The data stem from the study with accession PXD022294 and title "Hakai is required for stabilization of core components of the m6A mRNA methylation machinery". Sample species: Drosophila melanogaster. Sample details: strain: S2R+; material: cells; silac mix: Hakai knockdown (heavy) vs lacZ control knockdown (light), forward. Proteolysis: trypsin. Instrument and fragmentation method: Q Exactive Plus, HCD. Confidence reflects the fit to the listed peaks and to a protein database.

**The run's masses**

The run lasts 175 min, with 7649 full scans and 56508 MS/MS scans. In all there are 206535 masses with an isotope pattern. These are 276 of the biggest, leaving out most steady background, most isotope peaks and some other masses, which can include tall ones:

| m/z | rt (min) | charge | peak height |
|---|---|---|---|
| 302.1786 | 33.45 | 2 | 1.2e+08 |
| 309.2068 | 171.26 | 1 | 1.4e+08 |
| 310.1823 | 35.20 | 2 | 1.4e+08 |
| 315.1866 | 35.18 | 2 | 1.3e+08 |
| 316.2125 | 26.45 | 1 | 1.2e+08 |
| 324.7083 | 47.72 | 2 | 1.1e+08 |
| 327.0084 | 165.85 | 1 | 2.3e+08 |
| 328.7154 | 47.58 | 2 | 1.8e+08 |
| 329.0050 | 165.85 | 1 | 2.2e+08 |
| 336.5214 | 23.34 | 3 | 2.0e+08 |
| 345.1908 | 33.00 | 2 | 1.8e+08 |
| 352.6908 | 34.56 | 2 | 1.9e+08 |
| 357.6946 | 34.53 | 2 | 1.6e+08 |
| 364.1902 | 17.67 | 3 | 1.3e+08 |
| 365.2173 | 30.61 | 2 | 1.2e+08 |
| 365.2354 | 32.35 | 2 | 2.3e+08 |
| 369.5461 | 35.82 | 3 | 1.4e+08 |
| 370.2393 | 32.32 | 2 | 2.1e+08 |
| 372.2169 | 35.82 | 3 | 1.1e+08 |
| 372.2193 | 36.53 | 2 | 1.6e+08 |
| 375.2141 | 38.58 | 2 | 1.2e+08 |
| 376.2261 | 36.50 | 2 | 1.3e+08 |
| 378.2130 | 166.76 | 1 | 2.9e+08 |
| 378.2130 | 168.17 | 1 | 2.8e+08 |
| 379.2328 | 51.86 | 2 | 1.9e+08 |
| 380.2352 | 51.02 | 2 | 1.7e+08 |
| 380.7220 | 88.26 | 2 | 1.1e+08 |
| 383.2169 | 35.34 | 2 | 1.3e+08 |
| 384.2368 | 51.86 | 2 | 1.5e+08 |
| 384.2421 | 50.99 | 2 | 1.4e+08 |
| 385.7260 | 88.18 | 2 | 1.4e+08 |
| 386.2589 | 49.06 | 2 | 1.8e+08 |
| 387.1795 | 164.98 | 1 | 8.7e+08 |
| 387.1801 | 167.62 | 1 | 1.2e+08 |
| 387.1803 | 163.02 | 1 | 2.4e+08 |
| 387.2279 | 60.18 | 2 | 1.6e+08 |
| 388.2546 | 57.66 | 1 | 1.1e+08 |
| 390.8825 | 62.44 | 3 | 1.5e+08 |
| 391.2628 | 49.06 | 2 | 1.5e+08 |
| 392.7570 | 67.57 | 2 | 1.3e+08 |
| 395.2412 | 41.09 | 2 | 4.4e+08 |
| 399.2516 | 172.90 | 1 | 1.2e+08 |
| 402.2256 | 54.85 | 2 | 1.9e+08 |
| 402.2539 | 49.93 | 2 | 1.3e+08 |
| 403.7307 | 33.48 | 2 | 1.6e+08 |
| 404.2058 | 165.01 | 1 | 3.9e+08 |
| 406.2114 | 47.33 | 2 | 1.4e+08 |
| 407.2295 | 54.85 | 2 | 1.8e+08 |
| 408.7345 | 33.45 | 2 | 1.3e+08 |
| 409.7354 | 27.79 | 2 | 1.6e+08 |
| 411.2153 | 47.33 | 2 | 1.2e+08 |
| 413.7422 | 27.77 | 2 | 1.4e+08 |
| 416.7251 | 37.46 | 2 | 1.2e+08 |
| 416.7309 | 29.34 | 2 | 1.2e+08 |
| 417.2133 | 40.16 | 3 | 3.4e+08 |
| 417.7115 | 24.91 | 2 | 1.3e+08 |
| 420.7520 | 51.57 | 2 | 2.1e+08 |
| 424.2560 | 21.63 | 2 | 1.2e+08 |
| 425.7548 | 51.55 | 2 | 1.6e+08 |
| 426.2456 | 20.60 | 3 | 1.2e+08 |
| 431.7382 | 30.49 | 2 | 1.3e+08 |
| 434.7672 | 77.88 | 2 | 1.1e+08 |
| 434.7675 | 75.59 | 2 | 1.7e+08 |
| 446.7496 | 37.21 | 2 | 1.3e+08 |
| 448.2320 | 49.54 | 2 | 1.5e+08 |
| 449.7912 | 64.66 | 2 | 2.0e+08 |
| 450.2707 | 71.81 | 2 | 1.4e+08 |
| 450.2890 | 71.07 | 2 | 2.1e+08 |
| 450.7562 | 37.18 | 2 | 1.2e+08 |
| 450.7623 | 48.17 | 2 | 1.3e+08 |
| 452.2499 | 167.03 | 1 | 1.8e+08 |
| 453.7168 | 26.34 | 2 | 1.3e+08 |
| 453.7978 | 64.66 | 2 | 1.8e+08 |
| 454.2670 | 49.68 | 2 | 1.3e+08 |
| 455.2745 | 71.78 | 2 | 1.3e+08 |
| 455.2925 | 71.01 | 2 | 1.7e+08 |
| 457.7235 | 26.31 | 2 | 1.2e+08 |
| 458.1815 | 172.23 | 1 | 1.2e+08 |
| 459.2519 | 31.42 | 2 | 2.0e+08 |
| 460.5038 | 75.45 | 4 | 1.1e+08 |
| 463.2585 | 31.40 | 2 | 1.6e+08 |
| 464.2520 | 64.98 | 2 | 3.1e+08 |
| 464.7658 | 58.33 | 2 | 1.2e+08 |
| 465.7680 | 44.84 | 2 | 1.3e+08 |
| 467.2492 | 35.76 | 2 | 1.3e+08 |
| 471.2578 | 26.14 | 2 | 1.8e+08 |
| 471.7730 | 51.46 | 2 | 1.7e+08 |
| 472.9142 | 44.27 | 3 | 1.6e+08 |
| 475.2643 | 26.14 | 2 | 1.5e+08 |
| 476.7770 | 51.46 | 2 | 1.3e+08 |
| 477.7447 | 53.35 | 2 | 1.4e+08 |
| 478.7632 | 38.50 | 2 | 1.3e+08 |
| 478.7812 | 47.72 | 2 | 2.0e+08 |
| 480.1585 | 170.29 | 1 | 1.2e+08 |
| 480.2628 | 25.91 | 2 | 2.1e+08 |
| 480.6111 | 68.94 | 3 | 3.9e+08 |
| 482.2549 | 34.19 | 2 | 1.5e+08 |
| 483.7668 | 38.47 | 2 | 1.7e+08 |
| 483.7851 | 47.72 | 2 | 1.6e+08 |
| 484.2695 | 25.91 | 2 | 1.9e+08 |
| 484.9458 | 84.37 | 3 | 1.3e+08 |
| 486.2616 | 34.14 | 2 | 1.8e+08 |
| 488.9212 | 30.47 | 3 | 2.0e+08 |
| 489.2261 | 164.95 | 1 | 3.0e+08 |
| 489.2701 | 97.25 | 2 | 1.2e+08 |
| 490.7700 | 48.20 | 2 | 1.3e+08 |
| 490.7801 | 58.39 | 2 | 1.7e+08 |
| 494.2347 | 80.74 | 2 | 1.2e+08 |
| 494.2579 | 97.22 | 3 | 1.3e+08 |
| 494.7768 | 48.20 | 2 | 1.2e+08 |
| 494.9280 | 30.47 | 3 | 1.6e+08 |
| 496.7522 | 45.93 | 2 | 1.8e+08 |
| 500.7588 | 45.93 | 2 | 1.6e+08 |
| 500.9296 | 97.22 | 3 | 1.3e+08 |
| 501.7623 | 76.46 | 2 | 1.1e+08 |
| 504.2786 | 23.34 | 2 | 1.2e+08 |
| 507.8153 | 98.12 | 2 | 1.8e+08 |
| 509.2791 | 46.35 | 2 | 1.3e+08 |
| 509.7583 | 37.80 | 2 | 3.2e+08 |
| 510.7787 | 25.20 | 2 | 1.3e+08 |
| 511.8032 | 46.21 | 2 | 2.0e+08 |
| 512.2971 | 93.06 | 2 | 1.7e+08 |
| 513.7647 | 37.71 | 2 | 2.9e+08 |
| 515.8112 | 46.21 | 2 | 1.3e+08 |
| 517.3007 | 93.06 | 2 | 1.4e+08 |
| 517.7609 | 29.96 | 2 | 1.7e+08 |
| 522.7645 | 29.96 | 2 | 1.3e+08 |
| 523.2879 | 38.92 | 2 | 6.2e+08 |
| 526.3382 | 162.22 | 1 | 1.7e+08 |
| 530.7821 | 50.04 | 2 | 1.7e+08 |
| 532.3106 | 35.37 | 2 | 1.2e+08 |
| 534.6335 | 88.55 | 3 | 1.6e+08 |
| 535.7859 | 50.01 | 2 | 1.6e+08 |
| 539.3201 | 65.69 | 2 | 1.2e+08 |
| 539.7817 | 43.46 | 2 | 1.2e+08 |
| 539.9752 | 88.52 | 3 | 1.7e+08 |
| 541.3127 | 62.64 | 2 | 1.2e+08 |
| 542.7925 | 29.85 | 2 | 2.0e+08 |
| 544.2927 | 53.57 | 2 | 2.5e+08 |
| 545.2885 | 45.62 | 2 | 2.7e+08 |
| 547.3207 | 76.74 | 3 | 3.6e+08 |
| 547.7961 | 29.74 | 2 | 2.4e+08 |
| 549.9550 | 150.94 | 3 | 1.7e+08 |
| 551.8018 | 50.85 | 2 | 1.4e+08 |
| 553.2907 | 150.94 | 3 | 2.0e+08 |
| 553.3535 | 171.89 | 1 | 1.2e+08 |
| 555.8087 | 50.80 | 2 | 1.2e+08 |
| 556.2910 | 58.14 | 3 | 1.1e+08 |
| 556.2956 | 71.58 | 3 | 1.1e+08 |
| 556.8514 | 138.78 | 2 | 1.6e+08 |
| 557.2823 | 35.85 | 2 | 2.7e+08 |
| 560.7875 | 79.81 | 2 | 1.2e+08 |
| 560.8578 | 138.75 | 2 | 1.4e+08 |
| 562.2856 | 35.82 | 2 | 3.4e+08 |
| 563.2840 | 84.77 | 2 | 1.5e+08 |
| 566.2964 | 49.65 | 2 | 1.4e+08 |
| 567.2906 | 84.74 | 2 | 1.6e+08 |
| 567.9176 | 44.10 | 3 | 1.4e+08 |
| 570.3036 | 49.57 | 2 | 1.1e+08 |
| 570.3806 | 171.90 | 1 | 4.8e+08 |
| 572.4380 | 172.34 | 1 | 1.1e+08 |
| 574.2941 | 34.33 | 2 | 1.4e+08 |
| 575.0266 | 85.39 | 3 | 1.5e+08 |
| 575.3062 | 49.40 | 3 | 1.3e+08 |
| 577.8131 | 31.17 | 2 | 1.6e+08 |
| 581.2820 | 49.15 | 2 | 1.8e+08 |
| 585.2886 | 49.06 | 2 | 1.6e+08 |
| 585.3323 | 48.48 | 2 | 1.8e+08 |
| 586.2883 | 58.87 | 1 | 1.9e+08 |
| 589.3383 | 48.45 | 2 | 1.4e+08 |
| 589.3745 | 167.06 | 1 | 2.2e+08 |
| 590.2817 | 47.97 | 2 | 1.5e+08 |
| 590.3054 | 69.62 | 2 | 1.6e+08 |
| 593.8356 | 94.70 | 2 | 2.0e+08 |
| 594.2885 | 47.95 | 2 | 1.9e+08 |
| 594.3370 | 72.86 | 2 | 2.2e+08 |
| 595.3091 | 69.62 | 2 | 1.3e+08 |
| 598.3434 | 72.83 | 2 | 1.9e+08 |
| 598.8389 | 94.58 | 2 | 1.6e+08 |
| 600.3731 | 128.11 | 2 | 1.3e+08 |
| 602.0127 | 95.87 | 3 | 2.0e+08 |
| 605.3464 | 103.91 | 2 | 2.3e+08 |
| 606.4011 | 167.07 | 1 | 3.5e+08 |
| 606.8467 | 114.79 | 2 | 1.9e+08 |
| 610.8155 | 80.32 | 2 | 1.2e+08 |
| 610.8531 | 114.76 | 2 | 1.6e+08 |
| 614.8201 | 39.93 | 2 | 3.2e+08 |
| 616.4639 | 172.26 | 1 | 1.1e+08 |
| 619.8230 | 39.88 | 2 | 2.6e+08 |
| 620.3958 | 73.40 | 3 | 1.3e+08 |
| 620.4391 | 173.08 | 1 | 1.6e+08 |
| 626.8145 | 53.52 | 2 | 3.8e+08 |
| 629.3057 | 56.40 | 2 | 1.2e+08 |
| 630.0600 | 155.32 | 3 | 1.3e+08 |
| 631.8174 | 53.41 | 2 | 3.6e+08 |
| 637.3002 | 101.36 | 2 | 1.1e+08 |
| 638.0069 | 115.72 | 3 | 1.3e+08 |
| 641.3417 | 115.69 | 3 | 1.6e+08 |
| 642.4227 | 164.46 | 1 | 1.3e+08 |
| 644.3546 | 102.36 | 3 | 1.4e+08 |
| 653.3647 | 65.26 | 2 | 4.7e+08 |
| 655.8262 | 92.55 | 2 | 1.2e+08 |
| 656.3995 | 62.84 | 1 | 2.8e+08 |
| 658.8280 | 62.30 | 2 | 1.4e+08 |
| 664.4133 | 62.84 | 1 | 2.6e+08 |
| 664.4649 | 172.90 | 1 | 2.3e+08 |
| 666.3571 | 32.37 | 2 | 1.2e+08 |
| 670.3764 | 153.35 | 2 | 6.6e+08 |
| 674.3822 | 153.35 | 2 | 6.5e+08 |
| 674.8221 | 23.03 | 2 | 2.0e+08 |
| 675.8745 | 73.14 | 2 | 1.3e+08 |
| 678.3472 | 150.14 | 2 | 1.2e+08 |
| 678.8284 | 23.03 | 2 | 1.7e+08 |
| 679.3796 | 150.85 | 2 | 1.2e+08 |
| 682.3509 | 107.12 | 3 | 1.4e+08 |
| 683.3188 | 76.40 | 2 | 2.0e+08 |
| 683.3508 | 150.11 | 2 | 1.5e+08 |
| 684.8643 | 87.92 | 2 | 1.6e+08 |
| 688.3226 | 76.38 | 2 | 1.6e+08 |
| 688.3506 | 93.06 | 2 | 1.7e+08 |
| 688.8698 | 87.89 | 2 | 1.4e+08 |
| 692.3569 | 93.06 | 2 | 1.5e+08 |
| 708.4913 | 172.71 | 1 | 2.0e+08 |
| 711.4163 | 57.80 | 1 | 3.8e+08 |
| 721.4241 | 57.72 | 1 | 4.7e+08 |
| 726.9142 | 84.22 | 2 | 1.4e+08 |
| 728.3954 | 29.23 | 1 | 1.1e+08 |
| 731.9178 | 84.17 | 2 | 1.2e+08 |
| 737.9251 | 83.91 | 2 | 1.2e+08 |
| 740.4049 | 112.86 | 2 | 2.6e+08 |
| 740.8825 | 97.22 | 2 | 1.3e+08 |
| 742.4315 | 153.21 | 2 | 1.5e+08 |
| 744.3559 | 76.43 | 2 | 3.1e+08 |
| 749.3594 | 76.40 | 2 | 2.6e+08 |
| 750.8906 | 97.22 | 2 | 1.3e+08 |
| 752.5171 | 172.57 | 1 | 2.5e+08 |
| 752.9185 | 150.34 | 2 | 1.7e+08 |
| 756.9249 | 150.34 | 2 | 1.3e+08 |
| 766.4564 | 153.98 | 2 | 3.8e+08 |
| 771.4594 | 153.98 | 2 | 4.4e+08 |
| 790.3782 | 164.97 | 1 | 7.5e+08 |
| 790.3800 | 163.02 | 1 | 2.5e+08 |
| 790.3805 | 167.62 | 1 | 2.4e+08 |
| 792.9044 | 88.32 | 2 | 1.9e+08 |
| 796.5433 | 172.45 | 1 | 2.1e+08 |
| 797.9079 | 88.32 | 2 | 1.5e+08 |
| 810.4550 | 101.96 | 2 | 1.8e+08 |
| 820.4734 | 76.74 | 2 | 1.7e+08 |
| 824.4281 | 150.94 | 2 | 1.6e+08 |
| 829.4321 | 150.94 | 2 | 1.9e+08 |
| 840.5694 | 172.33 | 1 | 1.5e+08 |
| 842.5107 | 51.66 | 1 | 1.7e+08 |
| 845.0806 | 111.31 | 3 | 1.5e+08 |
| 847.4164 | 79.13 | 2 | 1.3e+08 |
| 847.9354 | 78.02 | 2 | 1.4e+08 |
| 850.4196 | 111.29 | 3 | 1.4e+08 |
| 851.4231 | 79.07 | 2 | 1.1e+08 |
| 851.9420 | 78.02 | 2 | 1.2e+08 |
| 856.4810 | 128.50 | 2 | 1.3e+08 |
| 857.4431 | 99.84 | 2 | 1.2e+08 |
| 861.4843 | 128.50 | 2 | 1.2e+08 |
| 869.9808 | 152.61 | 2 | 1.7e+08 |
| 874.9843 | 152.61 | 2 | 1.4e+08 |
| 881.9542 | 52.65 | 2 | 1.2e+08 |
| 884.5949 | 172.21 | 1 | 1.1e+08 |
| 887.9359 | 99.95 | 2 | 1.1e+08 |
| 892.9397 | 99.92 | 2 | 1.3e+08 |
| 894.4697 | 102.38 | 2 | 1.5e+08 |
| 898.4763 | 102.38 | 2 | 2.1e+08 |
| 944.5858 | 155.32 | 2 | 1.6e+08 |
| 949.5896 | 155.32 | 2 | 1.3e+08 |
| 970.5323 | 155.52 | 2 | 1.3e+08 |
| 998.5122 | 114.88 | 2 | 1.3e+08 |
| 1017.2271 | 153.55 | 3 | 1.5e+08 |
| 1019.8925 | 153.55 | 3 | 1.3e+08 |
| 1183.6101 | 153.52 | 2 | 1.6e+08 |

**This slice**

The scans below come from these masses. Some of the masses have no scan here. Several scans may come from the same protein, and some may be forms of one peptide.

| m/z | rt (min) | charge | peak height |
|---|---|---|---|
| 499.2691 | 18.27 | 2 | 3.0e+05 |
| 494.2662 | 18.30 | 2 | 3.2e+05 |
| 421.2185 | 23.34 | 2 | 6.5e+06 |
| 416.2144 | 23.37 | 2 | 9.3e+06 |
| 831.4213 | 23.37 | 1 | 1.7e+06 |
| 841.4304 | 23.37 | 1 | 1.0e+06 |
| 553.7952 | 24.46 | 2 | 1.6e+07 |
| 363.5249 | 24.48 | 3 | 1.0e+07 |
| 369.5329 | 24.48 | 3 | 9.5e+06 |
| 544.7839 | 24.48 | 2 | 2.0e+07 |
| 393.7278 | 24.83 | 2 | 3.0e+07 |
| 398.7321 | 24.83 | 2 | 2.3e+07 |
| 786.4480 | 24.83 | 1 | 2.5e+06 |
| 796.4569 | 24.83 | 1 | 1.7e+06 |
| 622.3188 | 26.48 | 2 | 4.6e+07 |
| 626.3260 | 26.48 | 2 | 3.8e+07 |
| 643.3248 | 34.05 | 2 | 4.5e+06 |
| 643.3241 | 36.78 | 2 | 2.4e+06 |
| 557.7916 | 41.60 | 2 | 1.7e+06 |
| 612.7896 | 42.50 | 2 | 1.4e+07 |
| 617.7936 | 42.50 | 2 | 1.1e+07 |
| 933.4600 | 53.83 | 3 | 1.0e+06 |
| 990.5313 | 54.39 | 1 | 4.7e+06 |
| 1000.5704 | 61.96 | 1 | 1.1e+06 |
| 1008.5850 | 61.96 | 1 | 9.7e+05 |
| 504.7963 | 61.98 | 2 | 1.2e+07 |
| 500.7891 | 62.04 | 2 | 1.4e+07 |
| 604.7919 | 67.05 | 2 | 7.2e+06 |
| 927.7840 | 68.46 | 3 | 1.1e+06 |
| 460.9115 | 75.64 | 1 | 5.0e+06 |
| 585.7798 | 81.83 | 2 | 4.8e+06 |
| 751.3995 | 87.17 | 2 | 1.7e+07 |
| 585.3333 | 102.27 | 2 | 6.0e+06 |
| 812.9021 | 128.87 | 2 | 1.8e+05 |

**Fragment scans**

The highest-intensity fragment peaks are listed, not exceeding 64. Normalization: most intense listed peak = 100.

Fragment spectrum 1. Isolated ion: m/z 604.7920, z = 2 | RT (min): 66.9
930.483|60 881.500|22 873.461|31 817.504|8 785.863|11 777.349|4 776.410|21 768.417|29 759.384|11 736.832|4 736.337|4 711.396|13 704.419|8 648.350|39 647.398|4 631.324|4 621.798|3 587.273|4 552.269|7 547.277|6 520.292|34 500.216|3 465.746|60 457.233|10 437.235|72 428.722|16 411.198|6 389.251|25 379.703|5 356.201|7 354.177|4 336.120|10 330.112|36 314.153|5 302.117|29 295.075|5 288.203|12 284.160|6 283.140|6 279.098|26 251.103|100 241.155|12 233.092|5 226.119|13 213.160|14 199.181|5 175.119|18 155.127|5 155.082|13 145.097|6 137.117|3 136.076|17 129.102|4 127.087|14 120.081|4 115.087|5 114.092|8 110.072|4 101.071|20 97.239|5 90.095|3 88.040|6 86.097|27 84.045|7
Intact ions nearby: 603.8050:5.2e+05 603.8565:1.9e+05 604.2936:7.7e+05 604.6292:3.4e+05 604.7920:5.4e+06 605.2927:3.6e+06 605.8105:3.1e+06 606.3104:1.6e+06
Marked peaks:
251.103	a2
437.235	y7++
930.483	y8
465.746	y8++
648.350	y5
520.292	y4
873.461	y7
86.097	immonium L/I
279.098	b2
389.251	y3
776.410	y6
101.071	immonium Q
175.119	y1
136.076	immonium Y
428.722	y7-NH3++
127.087	int(GP-CO)
155.082	int(GP)
226.119	int(PQ)
288.203	y2
759.384	y6-NH3
336.120	b3
457.233	y8-NH3++
84.045	immonium Q-NH3
88.040	a1
547.277	y9++
411.198	int(GPQQ)
283.140	int(GPQ)
379.703	y6-H2O++
631.324	y5-NH3
354.177	int(PQQ)
Rank 1: DYGPQQMTLR
Est. probability: 0.99
Not ruled out: none

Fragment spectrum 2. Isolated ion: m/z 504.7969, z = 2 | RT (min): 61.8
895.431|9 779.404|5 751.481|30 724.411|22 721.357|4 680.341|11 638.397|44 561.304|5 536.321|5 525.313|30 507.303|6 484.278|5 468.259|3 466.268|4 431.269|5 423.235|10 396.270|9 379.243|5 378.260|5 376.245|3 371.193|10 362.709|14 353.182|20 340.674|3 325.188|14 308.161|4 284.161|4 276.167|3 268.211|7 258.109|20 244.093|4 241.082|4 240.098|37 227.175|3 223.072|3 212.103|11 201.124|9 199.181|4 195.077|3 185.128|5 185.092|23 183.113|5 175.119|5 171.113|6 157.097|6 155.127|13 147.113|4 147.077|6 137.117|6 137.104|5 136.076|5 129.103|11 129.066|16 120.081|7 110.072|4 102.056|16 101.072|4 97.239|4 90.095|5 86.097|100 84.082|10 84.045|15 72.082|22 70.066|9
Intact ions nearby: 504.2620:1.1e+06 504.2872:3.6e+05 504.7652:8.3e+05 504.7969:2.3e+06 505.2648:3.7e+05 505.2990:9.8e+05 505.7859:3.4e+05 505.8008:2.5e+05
Marked peaks:
86.097	immonium L/I
638.397	y5
240.098	b2-H2O
525.313	y4
751.481	y6
353.182	b3-H2O
258.109	b2
102.056	a1
84.045	immonium E-H2O
155.127	y1
371.193	b3
396.270	y3
268.211	y2
507.303	y4-H2O
137.117	y1-H2O
484.278	b4
378.260	y3-H2O
431.269	y7-H2O++
379.243	y3-NH3
101.072	immonium Q
241.082	b2-NH3
199.181	int(IL-CO)
466.268	b4-H2O
376.245	y6++
227.175	int(IL)
Rank 1: EQILEQIK[+8.0142]
Est. probability: 0.99
Not ruled out: none

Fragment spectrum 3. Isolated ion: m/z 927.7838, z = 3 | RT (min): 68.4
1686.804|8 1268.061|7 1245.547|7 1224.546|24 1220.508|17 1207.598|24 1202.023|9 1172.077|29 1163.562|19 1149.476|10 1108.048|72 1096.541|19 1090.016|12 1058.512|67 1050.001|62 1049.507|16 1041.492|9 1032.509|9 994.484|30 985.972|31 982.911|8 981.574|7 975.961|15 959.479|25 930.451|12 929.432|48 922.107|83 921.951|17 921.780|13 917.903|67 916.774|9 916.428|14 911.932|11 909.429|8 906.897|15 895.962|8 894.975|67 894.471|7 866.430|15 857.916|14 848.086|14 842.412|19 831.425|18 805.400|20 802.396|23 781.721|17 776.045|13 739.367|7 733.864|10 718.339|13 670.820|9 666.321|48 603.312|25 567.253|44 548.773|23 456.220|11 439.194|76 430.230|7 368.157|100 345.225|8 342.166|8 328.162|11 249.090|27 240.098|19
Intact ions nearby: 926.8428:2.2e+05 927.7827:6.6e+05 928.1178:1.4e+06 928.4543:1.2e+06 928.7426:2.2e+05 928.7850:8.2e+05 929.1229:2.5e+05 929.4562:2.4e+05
Marked peaks:
368.157	b3
922.107	prec-NH3+++
439.194	b4
1108.048	y18++
1058.512	y17++
1050.001	y17-NH3++
666.321	b6
567.253	b5
985.972	y16-NH3++
994.484	y16++
1172.077	y19++
603.312	y5
959.479	y8
1207.598	y20++
802.396	y13++
548.773	y9++
805.400	y20+++
240.098	b2
1163.562	y19-NH3++
1096.541	y9
831.425	y7
1049.507	y17-H2O++
975.961	b16++
866.430	y14++
848.086	y21+++
857.916	y14-NH3++
718.339	y6
921.780	prec-H2O+++
1090.016	b18++
930.451	y15++
911.932	b15++
456.220	int(QQAQ)
328.162	int(QQA)
733.864	y12++
1032.509	b17++
345.225	y3
Rank 1: [-17.0265]-QQQAQVQQQQHEQLHQIDEEVAR
Est. probability: 0.99
Not ruled out: none

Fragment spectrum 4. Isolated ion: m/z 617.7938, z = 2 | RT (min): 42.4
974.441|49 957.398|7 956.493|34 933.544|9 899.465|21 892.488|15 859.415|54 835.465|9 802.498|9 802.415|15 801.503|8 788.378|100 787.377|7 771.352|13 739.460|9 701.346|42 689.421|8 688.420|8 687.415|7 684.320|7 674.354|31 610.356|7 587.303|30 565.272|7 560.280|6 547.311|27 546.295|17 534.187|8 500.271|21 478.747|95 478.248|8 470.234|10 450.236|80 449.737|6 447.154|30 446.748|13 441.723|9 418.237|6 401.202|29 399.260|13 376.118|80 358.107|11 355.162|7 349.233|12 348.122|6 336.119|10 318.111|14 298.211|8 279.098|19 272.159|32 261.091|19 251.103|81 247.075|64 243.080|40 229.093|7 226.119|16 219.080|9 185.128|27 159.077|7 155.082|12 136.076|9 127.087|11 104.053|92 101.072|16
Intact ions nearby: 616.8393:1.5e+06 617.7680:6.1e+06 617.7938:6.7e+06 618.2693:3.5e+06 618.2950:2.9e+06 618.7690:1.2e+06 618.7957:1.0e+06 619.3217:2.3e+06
Relative to scan 1, the neutral mass is about 26.00 Da heavier. Recurring here: scan 1's b2 and b3. Shifted by that mass, divided by the ion's charge: scan 1's y4 to 546.295, y5 to 674.354, y6 to 802.415, y7 to 899.465, y7++ to 450.236.
Marked peaks:
478.747	y8++
104.053	immonium M
251.103	a2
450.236	y7++
956.493	y8
674.354	y5
185.128	y1
899.465	y7
279.098	b2
261.091	b2-H2O
546.295	y4
101.072	immonium Q
226.119	int(PQ)
802.415	y6
892.488	y8-CH4SO
318.111	b3-H2O
399.260	y3
446.748	y8-CH4SO++
155.082	int(GP)
127.087	int(GP-CO)
470.234	y8-NH3++
336.119	b3
835.465	y7-CH4SO
441.723	y7-NH3++
136.076	immonium Y
298.211	y2
610.356	y5-CH4SO
418.237	y7-CH4SO++
560.280	y9++
Rank 1: DYGPQQM[+15.9949]TLR[+10.0083]
Est. probability: 0.99
Not ruled out: none

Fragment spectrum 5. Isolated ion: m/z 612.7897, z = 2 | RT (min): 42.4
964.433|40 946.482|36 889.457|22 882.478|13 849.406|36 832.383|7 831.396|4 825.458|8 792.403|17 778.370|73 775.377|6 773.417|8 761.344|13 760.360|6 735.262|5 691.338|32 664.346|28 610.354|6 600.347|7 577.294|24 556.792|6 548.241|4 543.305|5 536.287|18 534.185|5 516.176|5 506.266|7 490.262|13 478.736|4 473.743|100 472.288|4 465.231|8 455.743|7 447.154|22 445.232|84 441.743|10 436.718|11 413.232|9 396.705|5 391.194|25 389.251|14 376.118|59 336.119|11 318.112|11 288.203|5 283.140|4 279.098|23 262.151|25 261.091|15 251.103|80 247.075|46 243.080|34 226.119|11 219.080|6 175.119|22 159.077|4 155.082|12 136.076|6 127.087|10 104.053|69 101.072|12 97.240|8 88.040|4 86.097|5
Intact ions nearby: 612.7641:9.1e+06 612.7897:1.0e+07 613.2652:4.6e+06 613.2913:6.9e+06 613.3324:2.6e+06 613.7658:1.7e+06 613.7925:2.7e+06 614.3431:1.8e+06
Against scan 4, this peptide measures about 10.01 Da lighter. The peaks in common include scan 4's b2 and b3. Shifted by that mass: scan 4's y1 to 175.119, y2 to 288.203, y3 to 389.251, y4 to 536.287, y5 to 664.346.
Marked peaks:
473.743	y8++
445.232	y7++
251.103	a2
104.053	immonium M
946.482	y8
664.346	y5
279.098	b2
175.119	y1
889.457	y7
536.287	y4
792.403	y6
261.091	b2-H2O
389.251	y3
882.478	y8-CH4SO
101.072	immonium Q
155.082	int(GP)
336.119	b3
318.112	b3-H2O
436.718	y7-NH3++
226.119	int(PQ)
127.087	int(GP-CO)
441.743	y8-CH4SO++
413.232	y7-CH4SO++
825.458	y7-CH4SO
465.231	y8-NH3++
600.347	y5-CH4SO
775.377	y6-NH3
136.076	immonium Y
86.097	immonium L/I
288.203	y2
396.705	y6++
88.040	a1
283.140	int(GPQ)
472.288	y4-CH4SO
Rank 1: DYGPQQM[+15.9949]TLR
Est. probability: 0.99
Not ruled out: none

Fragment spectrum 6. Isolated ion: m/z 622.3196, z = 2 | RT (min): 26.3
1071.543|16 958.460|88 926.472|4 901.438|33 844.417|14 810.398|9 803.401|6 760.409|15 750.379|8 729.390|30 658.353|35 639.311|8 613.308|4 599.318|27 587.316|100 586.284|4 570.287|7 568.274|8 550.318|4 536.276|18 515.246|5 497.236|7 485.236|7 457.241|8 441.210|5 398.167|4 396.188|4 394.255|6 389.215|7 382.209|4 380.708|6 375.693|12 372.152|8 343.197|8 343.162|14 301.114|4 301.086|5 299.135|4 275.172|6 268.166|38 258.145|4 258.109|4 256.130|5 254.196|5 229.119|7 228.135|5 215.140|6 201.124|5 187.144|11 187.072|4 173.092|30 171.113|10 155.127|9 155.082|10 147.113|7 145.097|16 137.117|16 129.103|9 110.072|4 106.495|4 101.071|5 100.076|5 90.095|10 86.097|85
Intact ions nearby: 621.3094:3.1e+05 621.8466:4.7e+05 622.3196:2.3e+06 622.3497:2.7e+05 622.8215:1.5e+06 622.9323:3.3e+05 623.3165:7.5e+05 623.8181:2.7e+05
Marked peaks:
587.316	y5
958.460	y10
86.097	immonium L/I
268.166	b3-H2O
658.353	y6
901.438	y9
729.390	y7
173.092	b2
536.276	y11++
1071.543	y11
145.097	a2
844.417	y8
343.162	int(LGGD)
187.144	int(TL-CO)
171.113	int(LG)
155.082	b2-H2O
129.103	y1-H2O
639.311	b8-H2O
343.197	b4
568.274	b7-H2O
570.287	y5-NH3
389.215	y3
147.113	y1
497.236	b6-H2O
215.140	int(TL)
275.172	y2
441.210	int(PTNQ)
101.071	immonium Q
515.246	b6
228.135	int(LGG)
382.209	b5-H2O
187.072	int(DA)
301.114	int(GGDA)
586.284	b7
258.145	y2-NH3
613.308	prec-H2O++
258.109	int(DAA)
Rank 1: ATLGGDAAPTNQK
Est. probability: 0.99
Not ruled out: none

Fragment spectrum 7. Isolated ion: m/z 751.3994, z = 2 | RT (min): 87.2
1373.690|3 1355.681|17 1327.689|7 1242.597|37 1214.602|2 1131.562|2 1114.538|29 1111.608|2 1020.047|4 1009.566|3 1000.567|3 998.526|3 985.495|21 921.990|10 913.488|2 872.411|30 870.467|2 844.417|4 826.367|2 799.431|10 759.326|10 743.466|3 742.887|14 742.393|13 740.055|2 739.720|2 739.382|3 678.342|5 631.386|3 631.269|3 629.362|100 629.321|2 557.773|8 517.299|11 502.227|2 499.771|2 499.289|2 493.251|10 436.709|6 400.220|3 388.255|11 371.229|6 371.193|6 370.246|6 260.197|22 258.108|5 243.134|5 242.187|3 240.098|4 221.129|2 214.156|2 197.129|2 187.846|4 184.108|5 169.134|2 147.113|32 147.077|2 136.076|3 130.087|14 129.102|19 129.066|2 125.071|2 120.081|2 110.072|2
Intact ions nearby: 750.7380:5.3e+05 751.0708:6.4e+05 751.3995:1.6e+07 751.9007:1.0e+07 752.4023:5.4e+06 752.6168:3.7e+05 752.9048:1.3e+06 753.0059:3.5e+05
Marked peaks:
629.362	y10++
1242.597	b10
147.113	y1
872.411	b7
1114.538	b9
260.197	y2
985.495	b8
129.102	y1-H2O
1355.681	b11
742.887	prec-NH3++
130.087	y1-NH3
742.393	prec-H2O++
517.299	y4
388.255	y3
759.326	b6
493.251	b8++
557.773	b9++
1327.689	a11
436.709	b7++
370.246	y3-H2O
371.193	int(EQI)
371.229	y3-NH3
678.342	b11++
258.108	int(EQ)
243.134	int(LE)
240.098	int(EQ-H2O)
844.417	a7
242.187	y2-H2O
1000.567	y8
631.269	b5
743.466	y6
499.289	y4-H2O
502.227	b4
1214.602	a10
Rank 1: [+42.0106]-SDTREQILEQIK
Est. probability: 0.99
Not ruled out: none

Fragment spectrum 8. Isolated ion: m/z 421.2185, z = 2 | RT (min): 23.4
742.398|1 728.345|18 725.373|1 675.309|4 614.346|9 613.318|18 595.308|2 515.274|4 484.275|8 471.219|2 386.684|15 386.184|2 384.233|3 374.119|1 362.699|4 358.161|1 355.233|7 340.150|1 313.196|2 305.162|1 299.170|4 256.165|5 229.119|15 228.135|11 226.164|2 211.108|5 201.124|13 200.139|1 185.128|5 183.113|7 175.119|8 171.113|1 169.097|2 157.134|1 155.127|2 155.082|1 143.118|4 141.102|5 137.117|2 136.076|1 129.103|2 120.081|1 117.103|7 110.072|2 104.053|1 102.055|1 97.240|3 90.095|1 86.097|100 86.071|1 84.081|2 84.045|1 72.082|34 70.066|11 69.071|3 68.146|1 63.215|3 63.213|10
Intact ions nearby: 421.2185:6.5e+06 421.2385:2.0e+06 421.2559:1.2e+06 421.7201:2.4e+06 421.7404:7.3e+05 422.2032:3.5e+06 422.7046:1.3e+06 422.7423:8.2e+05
Marked peaks:
86.097	immonium L/I
72.082	immonium V
728.345	y6
613.318	y5
229.119	b2
201.124	a2
484.275	y4
355.233	y3
211.108	b2-H2O
185.128	y1
256.165	y2
143.118	int(VA-CO)
595.308	y5-H2O
358.161	b3
171.113	int(VA)
102.055	immonium E
374.119	int(DEE)
84.045	immonium E-H2O
340.150	b3-H2O
Rank 1: IDEEVAR[+10.0083]
Est. probability: 0.99
Not ruled out: none

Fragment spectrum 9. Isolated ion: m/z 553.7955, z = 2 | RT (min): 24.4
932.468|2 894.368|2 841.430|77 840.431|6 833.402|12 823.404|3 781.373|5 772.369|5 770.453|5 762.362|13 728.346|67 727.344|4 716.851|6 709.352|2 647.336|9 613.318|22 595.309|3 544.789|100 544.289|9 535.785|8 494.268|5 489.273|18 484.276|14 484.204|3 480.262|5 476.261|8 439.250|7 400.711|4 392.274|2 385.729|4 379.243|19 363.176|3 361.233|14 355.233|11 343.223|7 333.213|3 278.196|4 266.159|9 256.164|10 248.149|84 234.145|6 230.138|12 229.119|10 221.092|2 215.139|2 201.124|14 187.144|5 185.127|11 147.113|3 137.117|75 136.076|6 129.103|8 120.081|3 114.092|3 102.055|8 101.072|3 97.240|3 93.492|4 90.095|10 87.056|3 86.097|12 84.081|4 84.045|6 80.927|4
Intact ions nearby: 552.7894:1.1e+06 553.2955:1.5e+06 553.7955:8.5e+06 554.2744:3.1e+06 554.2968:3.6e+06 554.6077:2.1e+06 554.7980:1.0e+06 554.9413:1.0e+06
Against scan 8, the neutral mass is about 265.15 Da heavier. The peaks in common include that scan's y1, y2, y3, y4, y5 and y6. Shifted by that mass: that scan's b2 to 494.268 (b4 here).
Marked peaks:
544.789	prec-H2O++
248.149	b2-H2O
841.430	y7
728.346	y6
613.318	y5
379.243	b3
489.273	y8++
361.233	b3-H2O
484.276	y4
201.124	int(ID-CO)
86.097	immonium L/I
355.233	y3
185.127	y1
229.119	int(ID)
256.164	y2
266.159	b2
102.055	a1
476.261	b4-H2O
84.045	immonium E-H2O
494.268	b4
595.309	y5-H2O
Rank 1: EK[+8.0142]IDEEVAR[+10.0083]
Est. probability: 0.99
Not ruled out: none

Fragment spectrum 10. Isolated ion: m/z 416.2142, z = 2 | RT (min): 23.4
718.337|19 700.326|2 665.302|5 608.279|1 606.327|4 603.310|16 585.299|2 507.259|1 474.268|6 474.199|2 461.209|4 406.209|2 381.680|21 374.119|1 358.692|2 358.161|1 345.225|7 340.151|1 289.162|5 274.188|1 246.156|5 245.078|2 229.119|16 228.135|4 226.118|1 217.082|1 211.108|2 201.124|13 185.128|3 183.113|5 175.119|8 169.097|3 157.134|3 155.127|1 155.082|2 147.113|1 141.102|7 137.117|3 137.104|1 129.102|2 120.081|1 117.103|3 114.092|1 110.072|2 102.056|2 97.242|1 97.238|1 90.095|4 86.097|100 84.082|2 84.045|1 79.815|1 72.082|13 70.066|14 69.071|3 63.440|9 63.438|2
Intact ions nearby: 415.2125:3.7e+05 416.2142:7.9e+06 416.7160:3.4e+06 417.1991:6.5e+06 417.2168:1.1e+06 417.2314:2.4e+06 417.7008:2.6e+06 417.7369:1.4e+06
Compared with scan 8, the neutral mass is about 10.01 Da lighter. Recurring here: scan 8's b2 and b3. Moved by the same mass: scan 8's y1 to 175.119, y2 to 246.156, y3 to 345.225, y4 to 474.268, y5 to 603.310.
Marked peaks:
86.097	immonium L/I
718.337	y6
603.310	y5
229.119	b2
201.124	a2
72.082	immonium V
175.119	y1
345.225	y3
474.268	y4
246.156	y2
102.056	immonium E
585.299	y5-H2O
245.078	int(DE)
211.108	b2-H2O
700.326	y6-H2O
358.161	b3
374.119	int(DEE)
340.151	b3-H2O
84.045	immonium E-H2O
217.082	int(DE-CO)
Rank 1: IDEEVAR
Est. probability: 0.99
Not ruled out: none
Likely co-fragmented peptide: APGFGDNR/2 at m/z 417.20, with b2 169.097, b3 226.118, y2 289.162, y4 461.209, y5 608.279, y6 665.302

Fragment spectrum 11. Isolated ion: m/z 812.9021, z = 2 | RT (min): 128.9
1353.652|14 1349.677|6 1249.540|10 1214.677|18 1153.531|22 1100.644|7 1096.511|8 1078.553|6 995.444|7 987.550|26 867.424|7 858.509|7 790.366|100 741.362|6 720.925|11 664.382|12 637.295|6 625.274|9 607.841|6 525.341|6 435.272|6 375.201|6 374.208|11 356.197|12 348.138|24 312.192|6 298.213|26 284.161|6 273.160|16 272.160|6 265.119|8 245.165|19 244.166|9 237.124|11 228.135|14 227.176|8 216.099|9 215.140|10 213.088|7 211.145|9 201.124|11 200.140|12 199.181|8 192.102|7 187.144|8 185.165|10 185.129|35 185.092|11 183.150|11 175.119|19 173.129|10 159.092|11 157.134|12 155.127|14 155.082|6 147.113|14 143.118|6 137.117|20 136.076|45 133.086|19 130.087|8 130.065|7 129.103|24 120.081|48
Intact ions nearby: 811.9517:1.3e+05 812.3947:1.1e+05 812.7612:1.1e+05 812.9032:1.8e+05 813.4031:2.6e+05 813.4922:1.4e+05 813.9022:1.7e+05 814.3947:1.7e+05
Marked peaks: none
Rank 1: none found

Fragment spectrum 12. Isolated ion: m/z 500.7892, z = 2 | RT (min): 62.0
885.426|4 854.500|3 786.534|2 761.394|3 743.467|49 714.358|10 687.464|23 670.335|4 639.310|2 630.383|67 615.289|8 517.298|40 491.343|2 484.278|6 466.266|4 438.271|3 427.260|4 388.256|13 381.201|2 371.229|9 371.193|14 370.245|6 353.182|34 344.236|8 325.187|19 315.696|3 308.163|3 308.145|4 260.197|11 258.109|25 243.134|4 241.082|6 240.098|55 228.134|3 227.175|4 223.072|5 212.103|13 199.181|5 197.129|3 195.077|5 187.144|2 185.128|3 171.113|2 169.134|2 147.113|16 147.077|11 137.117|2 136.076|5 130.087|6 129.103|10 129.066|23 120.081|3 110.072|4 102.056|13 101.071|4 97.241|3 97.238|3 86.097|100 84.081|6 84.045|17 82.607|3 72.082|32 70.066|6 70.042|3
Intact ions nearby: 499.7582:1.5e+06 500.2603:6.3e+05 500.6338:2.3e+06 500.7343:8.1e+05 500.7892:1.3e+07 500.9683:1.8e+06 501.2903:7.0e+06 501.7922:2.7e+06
Against scan 2, the neutral mass is about 8.02 Da lighter. The peaks in common include that scan's b2, b3 and b4. Moved by the same mass: that scan's y1 to 147.113, y2 to 260.197, y3 to 388.256, y4 to 517.298, y5 to 630.383.
Marked peaks:
86.097	immonium L/I
630.383	y5
240.098	b2-H2O
743.467	y6
517.298	y4
353.182	b3-H2O
258.109	b2
84.045	immonium E-H2O
147.113	y1
371.193	b3
102.056	a1
388.256	y3
260.197	y2
129.103	y1-H2O
371.229	y3-NH3
241.082	b2-NH3
84.081	immonium K-NH3
130.087	y1-NH3
370.245	y3-H2O
484.278	b4
199.181	int(IL-CO)
227.175	int(IL)
243.134	int(LE)
466.266	b4-H2O
427.260	y7-H2O++
101.071	immonium Q
315.696	y5++
854.500	y7-NH3
Rank 1: EQILEQIK
Est. probability: 0.99
Not ruled out: none

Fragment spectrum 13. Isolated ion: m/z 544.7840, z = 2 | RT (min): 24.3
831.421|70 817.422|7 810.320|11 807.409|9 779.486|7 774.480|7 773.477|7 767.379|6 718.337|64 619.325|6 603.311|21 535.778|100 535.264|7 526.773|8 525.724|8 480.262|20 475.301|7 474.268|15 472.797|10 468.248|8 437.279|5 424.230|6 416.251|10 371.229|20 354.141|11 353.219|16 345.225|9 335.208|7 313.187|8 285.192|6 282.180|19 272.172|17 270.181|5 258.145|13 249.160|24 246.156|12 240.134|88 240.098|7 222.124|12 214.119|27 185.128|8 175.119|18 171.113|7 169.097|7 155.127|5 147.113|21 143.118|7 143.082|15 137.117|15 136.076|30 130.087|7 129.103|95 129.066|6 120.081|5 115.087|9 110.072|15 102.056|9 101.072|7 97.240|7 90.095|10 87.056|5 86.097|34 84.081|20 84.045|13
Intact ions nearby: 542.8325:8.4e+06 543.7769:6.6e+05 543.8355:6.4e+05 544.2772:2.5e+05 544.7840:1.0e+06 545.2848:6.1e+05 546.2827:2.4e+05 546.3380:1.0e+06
Against scan 10, this peptide measures about 257.14 Da heavier. Recurring here: that scan's y1, y2, y3, y4, y5 and y6.
Marked peaks:
535.778	prec-H2O++
240.134	b2-H2O
831.421	y7
718.337	y6
86.097	immonium L/I
603.311	y5
480.262	y8++
84.081	immonium K-NH3
371.229	b3
175.119	y1
353.219	b3-H2O
474.268	y4
84.045	immonium E-H2O
258.145	b2
246.156	y2
345.225	y3
102.056	a1
468.248	b4-H2O
143.118	int(VA-CO)
171.113	int(VA)
Rank 1: EKIDEEVAR
Est. probability: 0.99
Not ruled out: none

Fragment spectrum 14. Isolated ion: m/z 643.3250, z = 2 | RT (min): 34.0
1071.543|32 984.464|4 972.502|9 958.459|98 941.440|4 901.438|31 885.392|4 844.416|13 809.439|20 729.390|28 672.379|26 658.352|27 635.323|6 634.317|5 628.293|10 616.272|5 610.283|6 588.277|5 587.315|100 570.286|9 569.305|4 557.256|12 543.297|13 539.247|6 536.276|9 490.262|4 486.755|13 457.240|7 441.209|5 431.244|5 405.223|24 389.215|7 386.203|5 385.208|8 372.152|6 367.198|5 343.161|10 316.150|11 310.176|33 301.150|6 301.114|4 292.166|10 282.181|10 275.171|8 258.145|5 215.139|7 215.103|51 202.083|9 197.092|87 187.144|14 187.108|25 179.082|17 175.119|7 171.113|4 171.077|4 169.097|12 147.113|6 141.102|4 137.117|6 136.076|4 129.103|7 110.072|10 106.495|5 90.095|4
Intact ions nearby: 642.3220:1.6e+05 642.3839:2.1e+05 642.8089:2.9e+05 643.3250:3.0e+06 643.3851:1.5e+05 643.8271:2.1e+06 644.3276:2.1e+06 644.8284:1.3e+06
Compared with scan 6, this peptide measures about 42.01 Da heavier. Shared peaks include scan 6's y5, y6, y7, y8, y9, y10, y11 and y11++. Shifted by that mass: that scan's b2 to 215.103, b4 to 385.208, b6 to 557.256, b7 to 628.293.
Marked peaks:
587.315	y5
958.459	y10
197.092	b2-H2O
215.103	b2
310.176	b3-H2O
1071.543	y11
901.438	y9
729.390	y7
658.352	y6
187.108	a2
187.144	int(TL-CO)
844.416	y8
169.097	int(AP)
557.256	b6
343.161	int(LGGD)
628.293	b7
570.286	y5-NH3
536.276	y11++
275.171	y2
385.208	b4
389.215	y3
129.103	y1-H2O
215.139	int(TL)
539.247	b6-H2O
147.113	y1
610.283	b7-H2O
441.209	int(PTNQ)
258.145	y2-NH3
367.198	b4-H2O
634.317	prec-H2O++
171.113	int(LG)
569.305	y5-H2O
941.440	y10-NH3
301.114	int(GGDA)
490.262	y4
141.102	int(AP-CO)
Rank 1: [+42.0106]-ATLGGDAAPTNQK
Est. probability: 0.80
Not ruled out: none

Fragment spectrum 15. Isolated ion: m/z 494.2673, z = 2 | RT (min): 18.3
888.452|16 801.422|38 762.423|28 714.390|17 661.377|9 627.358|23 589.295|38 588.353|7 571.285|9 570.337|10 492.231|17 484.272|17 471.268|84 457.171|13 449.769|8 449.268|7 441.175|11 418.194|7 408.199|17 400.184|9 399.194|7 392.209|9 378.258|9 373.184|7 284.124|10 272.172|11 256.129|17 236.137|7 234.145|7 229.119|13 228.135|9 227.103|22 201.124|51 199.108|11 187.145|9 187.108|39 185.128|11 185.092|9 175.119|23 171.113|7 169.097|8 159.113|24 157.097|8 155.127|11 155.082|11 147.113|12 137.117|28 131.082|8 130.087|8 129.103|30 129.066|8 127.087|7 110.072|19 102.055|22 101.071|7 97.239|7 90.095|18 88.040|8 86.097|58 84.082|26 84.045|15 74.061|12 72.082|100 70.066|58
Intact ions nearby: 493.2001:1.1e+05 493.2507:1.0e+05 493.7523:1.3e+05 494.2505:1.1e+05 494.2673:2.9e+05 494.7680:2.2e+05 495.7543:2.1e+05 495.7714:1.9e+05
Marked peaks:
72.082	immonium V
471.268	y4
70.066	immonium P
187.108	b2
801.422	y8
129.103	int(GV-CO)
159.113	a2
627.358	y6
175.119	y1
256.129	b3-H2O
714.390	y7
888.452	y9
84.045	immonium Q-NH3
570.337	y5
392.209	y8-H2O++
400.184	b5-H2O
169.097	b2-H2O
157.097	int(GV)
101.071	immonium Q
418.194	b5
Rank 1: VSSSGVPAQR
Est. probability: 0.99
Not ruled out: none

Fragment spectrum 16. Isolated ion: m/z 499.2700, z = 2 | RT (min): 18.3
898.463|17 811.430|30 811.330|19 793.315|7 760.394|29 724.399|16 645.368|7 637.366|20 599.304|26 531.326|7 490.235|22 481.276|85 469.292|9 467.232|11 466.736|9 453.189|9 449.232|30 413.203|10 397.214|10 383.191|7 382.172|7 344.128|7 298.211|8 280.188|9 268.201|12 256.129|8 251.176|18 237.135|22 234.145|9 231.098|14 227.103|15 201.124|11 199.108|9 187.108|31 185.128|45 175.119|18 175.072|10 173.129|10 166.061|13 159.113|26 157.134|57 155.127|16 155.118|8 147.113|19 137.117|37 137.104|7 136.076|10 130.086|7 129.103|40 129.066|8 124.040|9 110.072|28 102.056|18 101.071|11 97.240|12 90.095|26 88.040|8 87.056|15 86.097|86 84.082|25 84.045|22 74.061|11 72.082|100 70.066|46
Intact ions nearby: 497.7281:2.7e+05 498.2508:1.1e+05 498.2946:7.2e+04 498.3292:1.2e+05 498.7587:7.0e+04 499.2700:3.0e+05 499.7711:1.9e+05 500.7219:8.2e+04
Against scan 15, the neutral mass is about 10.01 Da heavier. Shared peaks include scan 15's b2. Moved by the same mass: scan 15's y1 to 185.128, y4 to 481.276, y6 to 637.366, y7 to 724.399, y8 to 811.430.
Marked peaks:
72.082	immonium V
481.276	y4
70.066	immonium P
185.128	y1
187.108	b2
811.430	y8
159.113	a2
84.045	immonium Q-NH3
637.366	y6
898.463	y9
724.399	y7
101.071	immonium Q
397.214	y8-H2O++
256.129	b3-H2O
Rank 1: VSSSGVPAQR[+10.0083]
Est. probability: 0.99
Not ruled out: none

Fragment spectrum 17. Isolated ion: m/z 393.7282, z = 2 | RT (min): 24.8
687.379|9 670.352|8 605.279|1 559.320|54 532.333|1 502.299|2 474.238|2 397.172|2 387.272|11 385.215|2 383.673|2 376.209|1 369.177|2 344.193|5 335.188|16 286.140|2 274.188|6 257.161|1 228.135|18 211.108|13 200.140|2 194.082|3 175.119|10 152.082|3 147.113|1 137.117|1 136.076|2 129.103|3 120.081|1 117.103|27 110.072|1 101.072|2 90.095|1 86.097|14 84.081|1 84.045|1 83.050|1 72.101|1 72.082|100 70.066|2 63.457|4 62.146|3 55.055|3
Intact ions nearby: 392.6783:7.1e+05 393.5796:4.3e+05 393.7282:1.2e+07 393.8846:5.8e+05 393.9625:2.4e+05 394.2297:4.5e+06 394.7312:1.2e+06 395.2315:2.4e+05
Marked peaks:
72.082	immonium V
559.320	y5
228.135	b2
335.188	y6-H2O++
86.097	immonium L/I
211.108	b2-NH3
387.272	y3
175.119	y1
687.379	y6
670.352	y6-NH3
274.188	y2
344.193	y6++
200.140	a2
502.299	y4
385.215	prec-NH3++
101.072	immonium Q
286.140	int(GDL)
84.045	immonium Q-NH3
257.161	a3
Rank 1: VQGDLVR
Est. probability: 0.99
Not ruled out: none

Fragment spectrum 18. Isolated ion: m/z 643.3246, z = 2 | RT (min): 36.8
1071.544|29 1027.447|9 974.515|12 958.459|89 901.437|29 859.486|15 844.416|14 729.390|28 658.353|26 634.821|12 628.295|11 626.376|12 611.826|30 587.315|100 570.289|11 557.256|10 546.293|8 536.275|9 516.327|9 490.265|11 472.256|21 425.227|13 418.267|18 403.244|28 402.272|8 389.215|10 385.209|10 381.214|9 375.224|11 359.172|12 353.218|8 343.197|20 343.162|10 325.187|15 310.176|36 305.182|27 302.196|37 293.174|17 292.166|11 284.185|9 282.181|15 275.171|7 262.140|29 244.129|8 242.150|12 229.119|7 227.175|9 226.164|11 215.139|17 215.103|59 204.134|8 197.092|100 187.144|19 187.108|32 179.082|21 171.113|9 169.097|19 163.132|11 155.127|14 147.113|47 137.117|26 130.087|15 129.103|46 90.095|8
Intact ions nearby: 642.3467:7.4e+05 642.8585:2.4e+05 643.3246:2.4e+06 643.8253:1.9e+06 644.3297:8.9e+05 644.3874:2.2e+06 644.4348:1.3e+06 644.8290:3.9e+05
Compared with scan 6, this peptide measures about 42.01 Da heavier. Shared peaks include scan 6's y5, y6, y7, y8, y9, y10, y11 and y11++. Moved by the same mass: scan 6's b2 to 215.103, b4 to 385.209, b6 to 557.256, b7 to 628.295.
Marked peaks:
197.092	b2-H2O
587.315	y5
958.459	y10
215.103	b2
147.113	y1
129.103	y1-H2O
310.176	b3-H2O
187.108	a2
901.437	y9
1071.544	y11
729.390	y7
658.353	y6
472.256	y4-H2O
187.144	int(TL-CO)
169.097	int(AP)
215.139	int(TL)
130.087	y1-NH3
844.416	y8
628.295	b7
570.289	y5-NH3
490.265	y4
557.256	b6
343.162	int(LGGD)
385.209	b4
389.215	y3
536.275	y11++
171.113	int(LG)
275.171	y2
Rank 1: [+42.0106]-ATLGGDAAPTNQK
Est. probability: 0.85
Not ruled out: none

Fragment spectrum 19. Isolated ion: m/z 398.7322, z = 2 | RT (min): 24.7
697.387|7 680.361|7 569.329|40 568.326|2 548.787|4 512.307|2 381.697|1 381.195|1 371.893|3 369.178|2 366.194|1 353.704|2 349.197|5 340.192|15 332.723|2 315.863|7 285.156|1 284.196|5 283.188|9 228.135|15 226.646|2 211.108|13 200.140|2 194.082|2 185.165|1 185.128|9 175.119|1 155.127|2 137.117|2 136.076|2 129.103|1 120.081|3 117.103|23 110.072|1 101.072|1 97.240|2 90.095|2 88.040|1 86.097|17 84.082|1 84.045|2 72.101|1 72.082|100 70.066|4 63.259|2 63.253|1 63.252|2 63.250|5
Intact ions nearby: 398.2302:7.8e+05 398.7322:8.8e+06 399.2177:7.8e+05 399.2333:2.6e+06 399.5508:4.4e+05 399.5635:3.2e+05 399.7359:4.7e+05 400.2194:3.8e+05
Against scan 17, this peptide measures about 10.01 Da heavier. Shared peaks include that scan's b2. Shifted by that mass: that scan's y1 to 185.128, y2 to 284.196, y4 to 512.307, y5 to 569.329, y6 to 697.387.
Marked peaks:
72.082	immonium V
569.329	y5
86.097	immonium L/I
228.135	b2
340.192	y6-H2O++
211.108	b2-NH3
185.128	y1
697.387	y6
680.361	y6-NH3
284.196	y2
349.197	y6++
200.140	a2
84.045	immonium Q-NH3
512.307	y4
101.072	immonium Q
285.156	b3
88.040	immonium D
Rank 1: VQGDLVR[+10.0083]
Est. probability: 0.98
Not ruled out: none

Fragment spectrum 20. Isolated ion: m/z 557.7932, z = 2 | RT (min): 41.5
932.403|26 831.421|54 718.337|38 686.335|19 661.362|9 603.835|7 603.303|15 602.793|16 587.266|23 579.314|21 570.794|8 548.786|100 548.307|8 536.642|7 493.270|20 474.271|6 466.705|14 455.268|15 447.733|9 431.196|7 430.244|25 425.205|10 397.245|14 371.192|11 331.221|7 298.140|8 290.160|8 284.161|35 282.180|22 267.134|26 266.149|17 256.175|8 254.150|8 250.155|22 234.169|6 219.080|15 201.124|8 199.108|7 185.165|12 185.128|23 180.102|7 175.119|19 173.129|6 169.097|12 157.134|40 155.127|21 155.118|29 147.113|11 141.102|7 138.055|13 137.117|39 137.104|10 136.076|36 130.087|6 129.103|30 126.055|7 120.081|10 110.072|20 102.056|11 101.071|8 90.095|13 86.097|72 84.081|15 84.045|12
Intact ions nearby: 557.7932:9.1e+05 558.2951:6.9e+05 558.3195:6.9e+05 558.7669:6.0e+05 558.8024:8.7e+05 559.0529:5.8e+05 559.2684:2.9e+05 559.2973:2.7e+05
Relative to scan 13, this peptide measures about 26.02 Da heavier. Shared peaks include scan 13's y1, y4, y6 and y7. Moved by the same mass: that scan's b2 to 284.161, b3 to 397.245.
Marked peaks:
548.786	prec-H2O++
86.097	immonium L/I
831.421	y7
718.337	y6
284.161	b2
267.134	b2-NH3
175.119	y1
266.149	b2-H2O
84.081	immonium K-NH3
397.245	b3
84.045	immonium E-H2O
102.056	immonium E
474.271	y4
Rank 1: [+26.0157]-EKIDEEVAR
Est. probability: 0.50
Not ruled out: none

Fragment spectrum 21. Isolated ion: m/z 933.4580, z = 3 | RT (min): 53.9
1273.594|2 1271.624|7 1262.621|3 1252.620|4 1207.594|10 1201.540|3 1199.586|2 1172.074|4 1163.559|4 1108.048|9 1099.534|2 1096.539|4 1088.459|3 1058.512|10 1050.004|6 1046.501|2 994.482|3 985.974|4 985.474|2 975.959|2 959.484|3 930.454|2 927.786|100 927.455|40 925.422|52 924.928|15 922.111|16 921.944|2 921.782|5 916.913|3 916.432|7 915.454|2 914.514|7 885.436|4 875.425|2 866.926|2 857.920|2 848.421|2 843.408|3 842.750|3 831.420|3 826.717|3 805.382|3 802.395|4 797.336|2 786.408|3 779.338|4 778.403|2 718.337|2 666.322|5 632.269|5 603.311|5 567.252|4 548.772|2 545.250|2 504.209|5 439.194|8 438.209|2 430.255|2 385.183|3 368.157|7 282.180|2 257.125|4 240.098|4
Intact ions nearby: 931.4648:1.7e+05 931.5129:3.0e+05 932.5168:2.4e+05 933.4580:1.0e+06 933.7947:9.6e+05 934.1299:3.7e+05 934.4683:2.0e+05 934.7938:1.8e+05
Relative to scan 3, this peptide measures about 17.02 Da heavier. Recurring here: that scan's y9++, y13++, y15++, y16++, y17++, y18++, y19++ and y20++. Moved by the same mass: scan 3's b2 to 257.125, b3 to 385.183.
Marked peaks:
927.786	prec-NH3+++
927.455	prec-H2O+++
1058.512	y17++
1207.594	y20++
1108.048	y18++
439.194	b4-NH3
368.157	b3-NH3
1271.624	y21++
1050.004	y17-NH3++
666.322	b6-NH3
603.311	y5
802.395	y13++
567.252	b5-NH3
1172.074	y19++
257.125	b2
1096.539	y9
1163.559	y19-NH3++
240.098	b2-NH3
985.974	y16-NH3++
959.484	y8
994.482	y16++
385.183	b3
831.420	y7
1262.621	y21-H2O++
843.408	b14-NH3++
548.772	y9++
930.454	y15++
718.337	y6
975.959	b16-NH3++
921.944	y15-NH3++
985.474	y16-H2O++
438.209	b4-H2O
1099.534	y18-NH3++
Rank 1: QQQAQVQQQQHEQLHQIDEEVAR
Est. probability: 0.99
Not ruled out: none

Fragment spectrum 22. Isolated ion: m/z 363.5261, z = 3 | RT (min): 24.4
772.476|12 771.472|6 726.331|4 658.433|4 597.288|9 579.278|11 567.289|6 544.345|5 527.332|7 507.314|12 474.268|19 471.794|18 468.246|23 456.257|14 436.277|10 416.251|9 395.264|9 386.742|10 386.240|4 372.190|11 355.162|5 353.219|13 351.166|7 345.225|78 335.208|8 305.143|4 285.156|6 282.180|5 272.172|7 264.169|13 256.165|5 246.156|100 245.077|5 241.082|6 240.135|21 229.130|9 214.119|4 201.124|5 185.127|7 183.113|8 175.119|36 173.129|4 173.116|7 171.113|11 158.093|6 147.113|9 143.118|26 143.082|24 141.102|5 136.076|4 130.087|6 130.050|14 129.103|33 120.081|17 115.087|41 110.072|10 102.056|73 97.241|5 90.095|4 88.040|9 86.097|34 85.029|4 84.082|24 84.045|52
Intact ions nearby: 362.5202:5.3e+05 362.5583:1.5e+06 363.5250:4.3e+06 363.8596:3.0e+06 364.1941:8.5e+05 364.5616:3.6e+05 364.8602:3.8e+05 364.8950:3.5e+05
Same neutral mass as scan 13, at another charge and at about the same time. The peaks in common include that scan's y1, y2, y3 and y4.
Marked peaks:
246.156	y2
345.225	y3
102.056	a1
84.045	immonium E-H2O
175.119	y1
86.097	immonium L/I
143.118	int(VA-CO)
84.082	immonium K-NH3
468.246	b4-H2O
240.135	b2-H2O
474.268	y4
456.257	y4-H2O
353.219	b3-H2O
171.113	int(VA)
229.130	y2-NH3
597.288	b5-H2O
88.040	immonium D
173.116	y3++
158.093	y1-NH3
245.077	int(DE)
726.331	b6-H2O
Rank 1: EKIDEEVAR
Est. probability: 0.99
Not ruled out: none

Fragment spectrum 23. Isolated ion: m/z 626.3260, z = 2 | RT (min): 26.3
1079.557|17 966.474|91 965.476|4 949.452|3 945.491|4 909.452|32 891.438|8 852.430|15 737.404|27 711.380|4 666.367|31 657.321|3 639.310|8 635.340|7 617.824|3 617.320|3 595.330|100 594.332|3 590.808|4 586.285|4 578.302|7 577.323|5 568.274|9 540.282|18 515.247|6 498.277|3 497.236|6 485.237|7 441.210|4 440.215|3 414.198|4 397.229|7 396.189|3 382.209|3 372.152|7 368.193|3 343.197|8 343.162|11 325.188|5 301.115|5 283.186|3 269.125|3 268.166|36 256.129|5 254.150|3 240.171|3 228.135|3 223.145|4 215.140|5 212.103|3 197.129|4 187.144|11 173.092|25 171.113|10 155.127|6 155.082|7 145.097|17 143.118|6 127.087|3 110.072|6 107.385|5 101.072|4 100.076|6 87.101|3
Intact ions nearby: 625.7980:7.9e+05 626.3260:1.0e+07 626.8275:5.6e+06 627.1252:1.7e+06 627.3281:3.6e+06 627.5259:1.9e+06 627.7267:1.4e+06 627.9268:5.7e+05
Relative to scan 6, the neutral mass is about 8.01 Da heavier. Recurring here: that scan's b2, b4, b6 and b7. Moved by the same mass: scan 6's y1 to 155.127, y2 to 283.186, y3 to 397.229, y5 to 595.330, y6 to 666.367.
Marked peaks:
595.330	y5
966.474	y10
268.166	b3-H2O
909.452	y9
666.367	y6
737.404	y7
173.092	b2
540.282	y11++
145.097	a2
1079.557	y11
852.430	y8
343.162	int(LGGD)
187.144	int(TL-CO)
171.113	int(LG)
568.274	b7-H2O
891.438	y9-H2O
639.310	b8-H2O
343.197	b4
155.082	b2-H2O
397.229	y3
578.302	y5-NH3
497.236	b6-H2O
515.247	b6
155.127	y1
143.118	int(LG-CO)
215.140	int(TL)
301.115	int(GGDA)
325.188	b4-H2O
577.323	y5-H2O
441.210	int(PTNQ)
101.072	immonium Q
586.285	b7
197.129	int(TL-H2O)
590.808	y12++
228.135	int(LGG)
617.824	prec-H2O++ M+1
283.186	y2
949.452	y10-NH3
657.321	b8
498.277	y4
382.209	b5-H2O
617.320	prec-H2O++
Rank 1: ATLGGDAAPTNQK[+8.0142]
Est. probability: 0.99
Not ruled out: none

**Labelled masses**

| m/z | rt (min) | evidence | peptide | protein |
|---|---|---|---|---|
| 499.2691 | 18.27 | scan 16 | VSSSGVPAQR[+10.0083] | HisRS |
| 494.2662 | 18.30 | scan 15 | VSSSGVPAQR | HisRS |
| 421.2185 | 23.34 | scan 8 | IDEEVAR[+10.0083] | HisRS |
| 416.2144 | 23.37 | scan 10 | IDEEVAR | HisRS |
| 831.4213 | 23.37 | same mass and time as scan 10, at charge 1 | IDEEVAR | HisRS |
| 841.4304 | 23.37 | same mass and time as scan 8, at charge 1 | IDEEVAR[+10.0083] | HisRS |
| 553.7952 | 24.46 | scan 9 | EK[+8.0142]IDEEVAR[+10.0083] | a variant or close relative of HisRS |
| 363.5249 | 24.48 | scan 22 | EKIDEEVAR | a variant or close relative of HisRS |
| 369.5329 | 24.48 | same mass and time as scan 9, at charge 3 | EK[+8.0142]IDEEVAR[+10.0083] | a variant or close relative of HisRS |
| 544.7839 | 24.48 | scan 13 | EKIDEEVAR | a variant or close relative of HisRS |
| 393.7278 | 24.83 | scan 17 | VQGDLVR | HisRS |
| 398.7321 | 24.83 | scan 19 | VQGDLVR[+10.0083] | HisRS |
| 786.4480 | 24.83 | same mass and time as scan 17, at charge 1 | VQGDLVR | HisRS |
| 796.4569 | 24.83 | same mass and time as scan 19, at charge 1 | VQGDLVR[+10.0083] | HisRS |
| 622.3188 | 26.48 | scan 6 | ATLGGDAAPTNQK | HisRS |
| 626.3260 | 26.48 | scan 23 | ATLGGDAAPTNQK[+8.0142] | HisRS |
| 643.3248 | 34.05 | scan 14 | [+42.0106]-ATLGGDAAPTNQK (uncertain) | HisRS, if the peptide is right |
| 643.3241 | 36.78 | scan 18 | [+42.0106]-ATLGGDAAPTNQK | HisRS |
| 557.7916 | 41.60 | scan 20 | [+26.0157]-EKIDEEVAR (uncertain) | a variant or close relative of HisRS, if the peptide is right |
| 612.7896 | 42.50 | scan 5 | DYGPQQM[+15.9949]TLR | HisRS |
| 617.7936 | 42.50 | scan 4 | DYGPQQM[+15.9949]TLR[+10.0083] | HisRS |
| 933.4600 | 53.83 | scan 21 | QQQAQVQQQQHEQLHQIDEEVAR | HisRS |
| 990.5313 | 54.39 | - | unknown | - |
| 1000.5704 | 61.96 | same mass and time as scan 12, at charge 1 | EQILEQIK | HisRS |
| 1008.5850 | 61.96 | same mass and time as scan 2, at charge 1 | EQILEQIK[+8.0142] | HisRS |
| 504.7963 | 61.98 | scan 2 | EQILEQIK[+8.0142] | HisRS |
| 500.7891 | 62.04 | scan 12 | EQILEQIK | HisRS |
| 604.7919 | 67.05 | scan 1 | DYGPQQMTLR | HisRS |
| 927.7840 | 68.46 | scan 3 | [-17.0265]-QQQAQVQQQQHEQLHQIDEEVAR | HisRS |
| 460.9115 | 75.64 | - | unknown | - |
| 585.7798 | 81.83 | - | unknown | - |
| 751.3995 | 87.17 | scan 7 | [+42.0106]-SDTREQILEQIK | HisRS |
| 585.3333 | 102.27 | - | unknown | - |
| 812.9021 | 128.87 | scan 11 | unknown | - |

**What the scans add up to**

- Scans 1, 2, 3, 4, 5, 6, 7, 8, 9, 10, 12, 13, 15, 16, 17, 18, 19, 21, 22 and 23: 9 peptides of histidine--tRNA ligase (HisRS, Q8IQX8) or of its close relatives. Scans 14 and 20 may belong here too.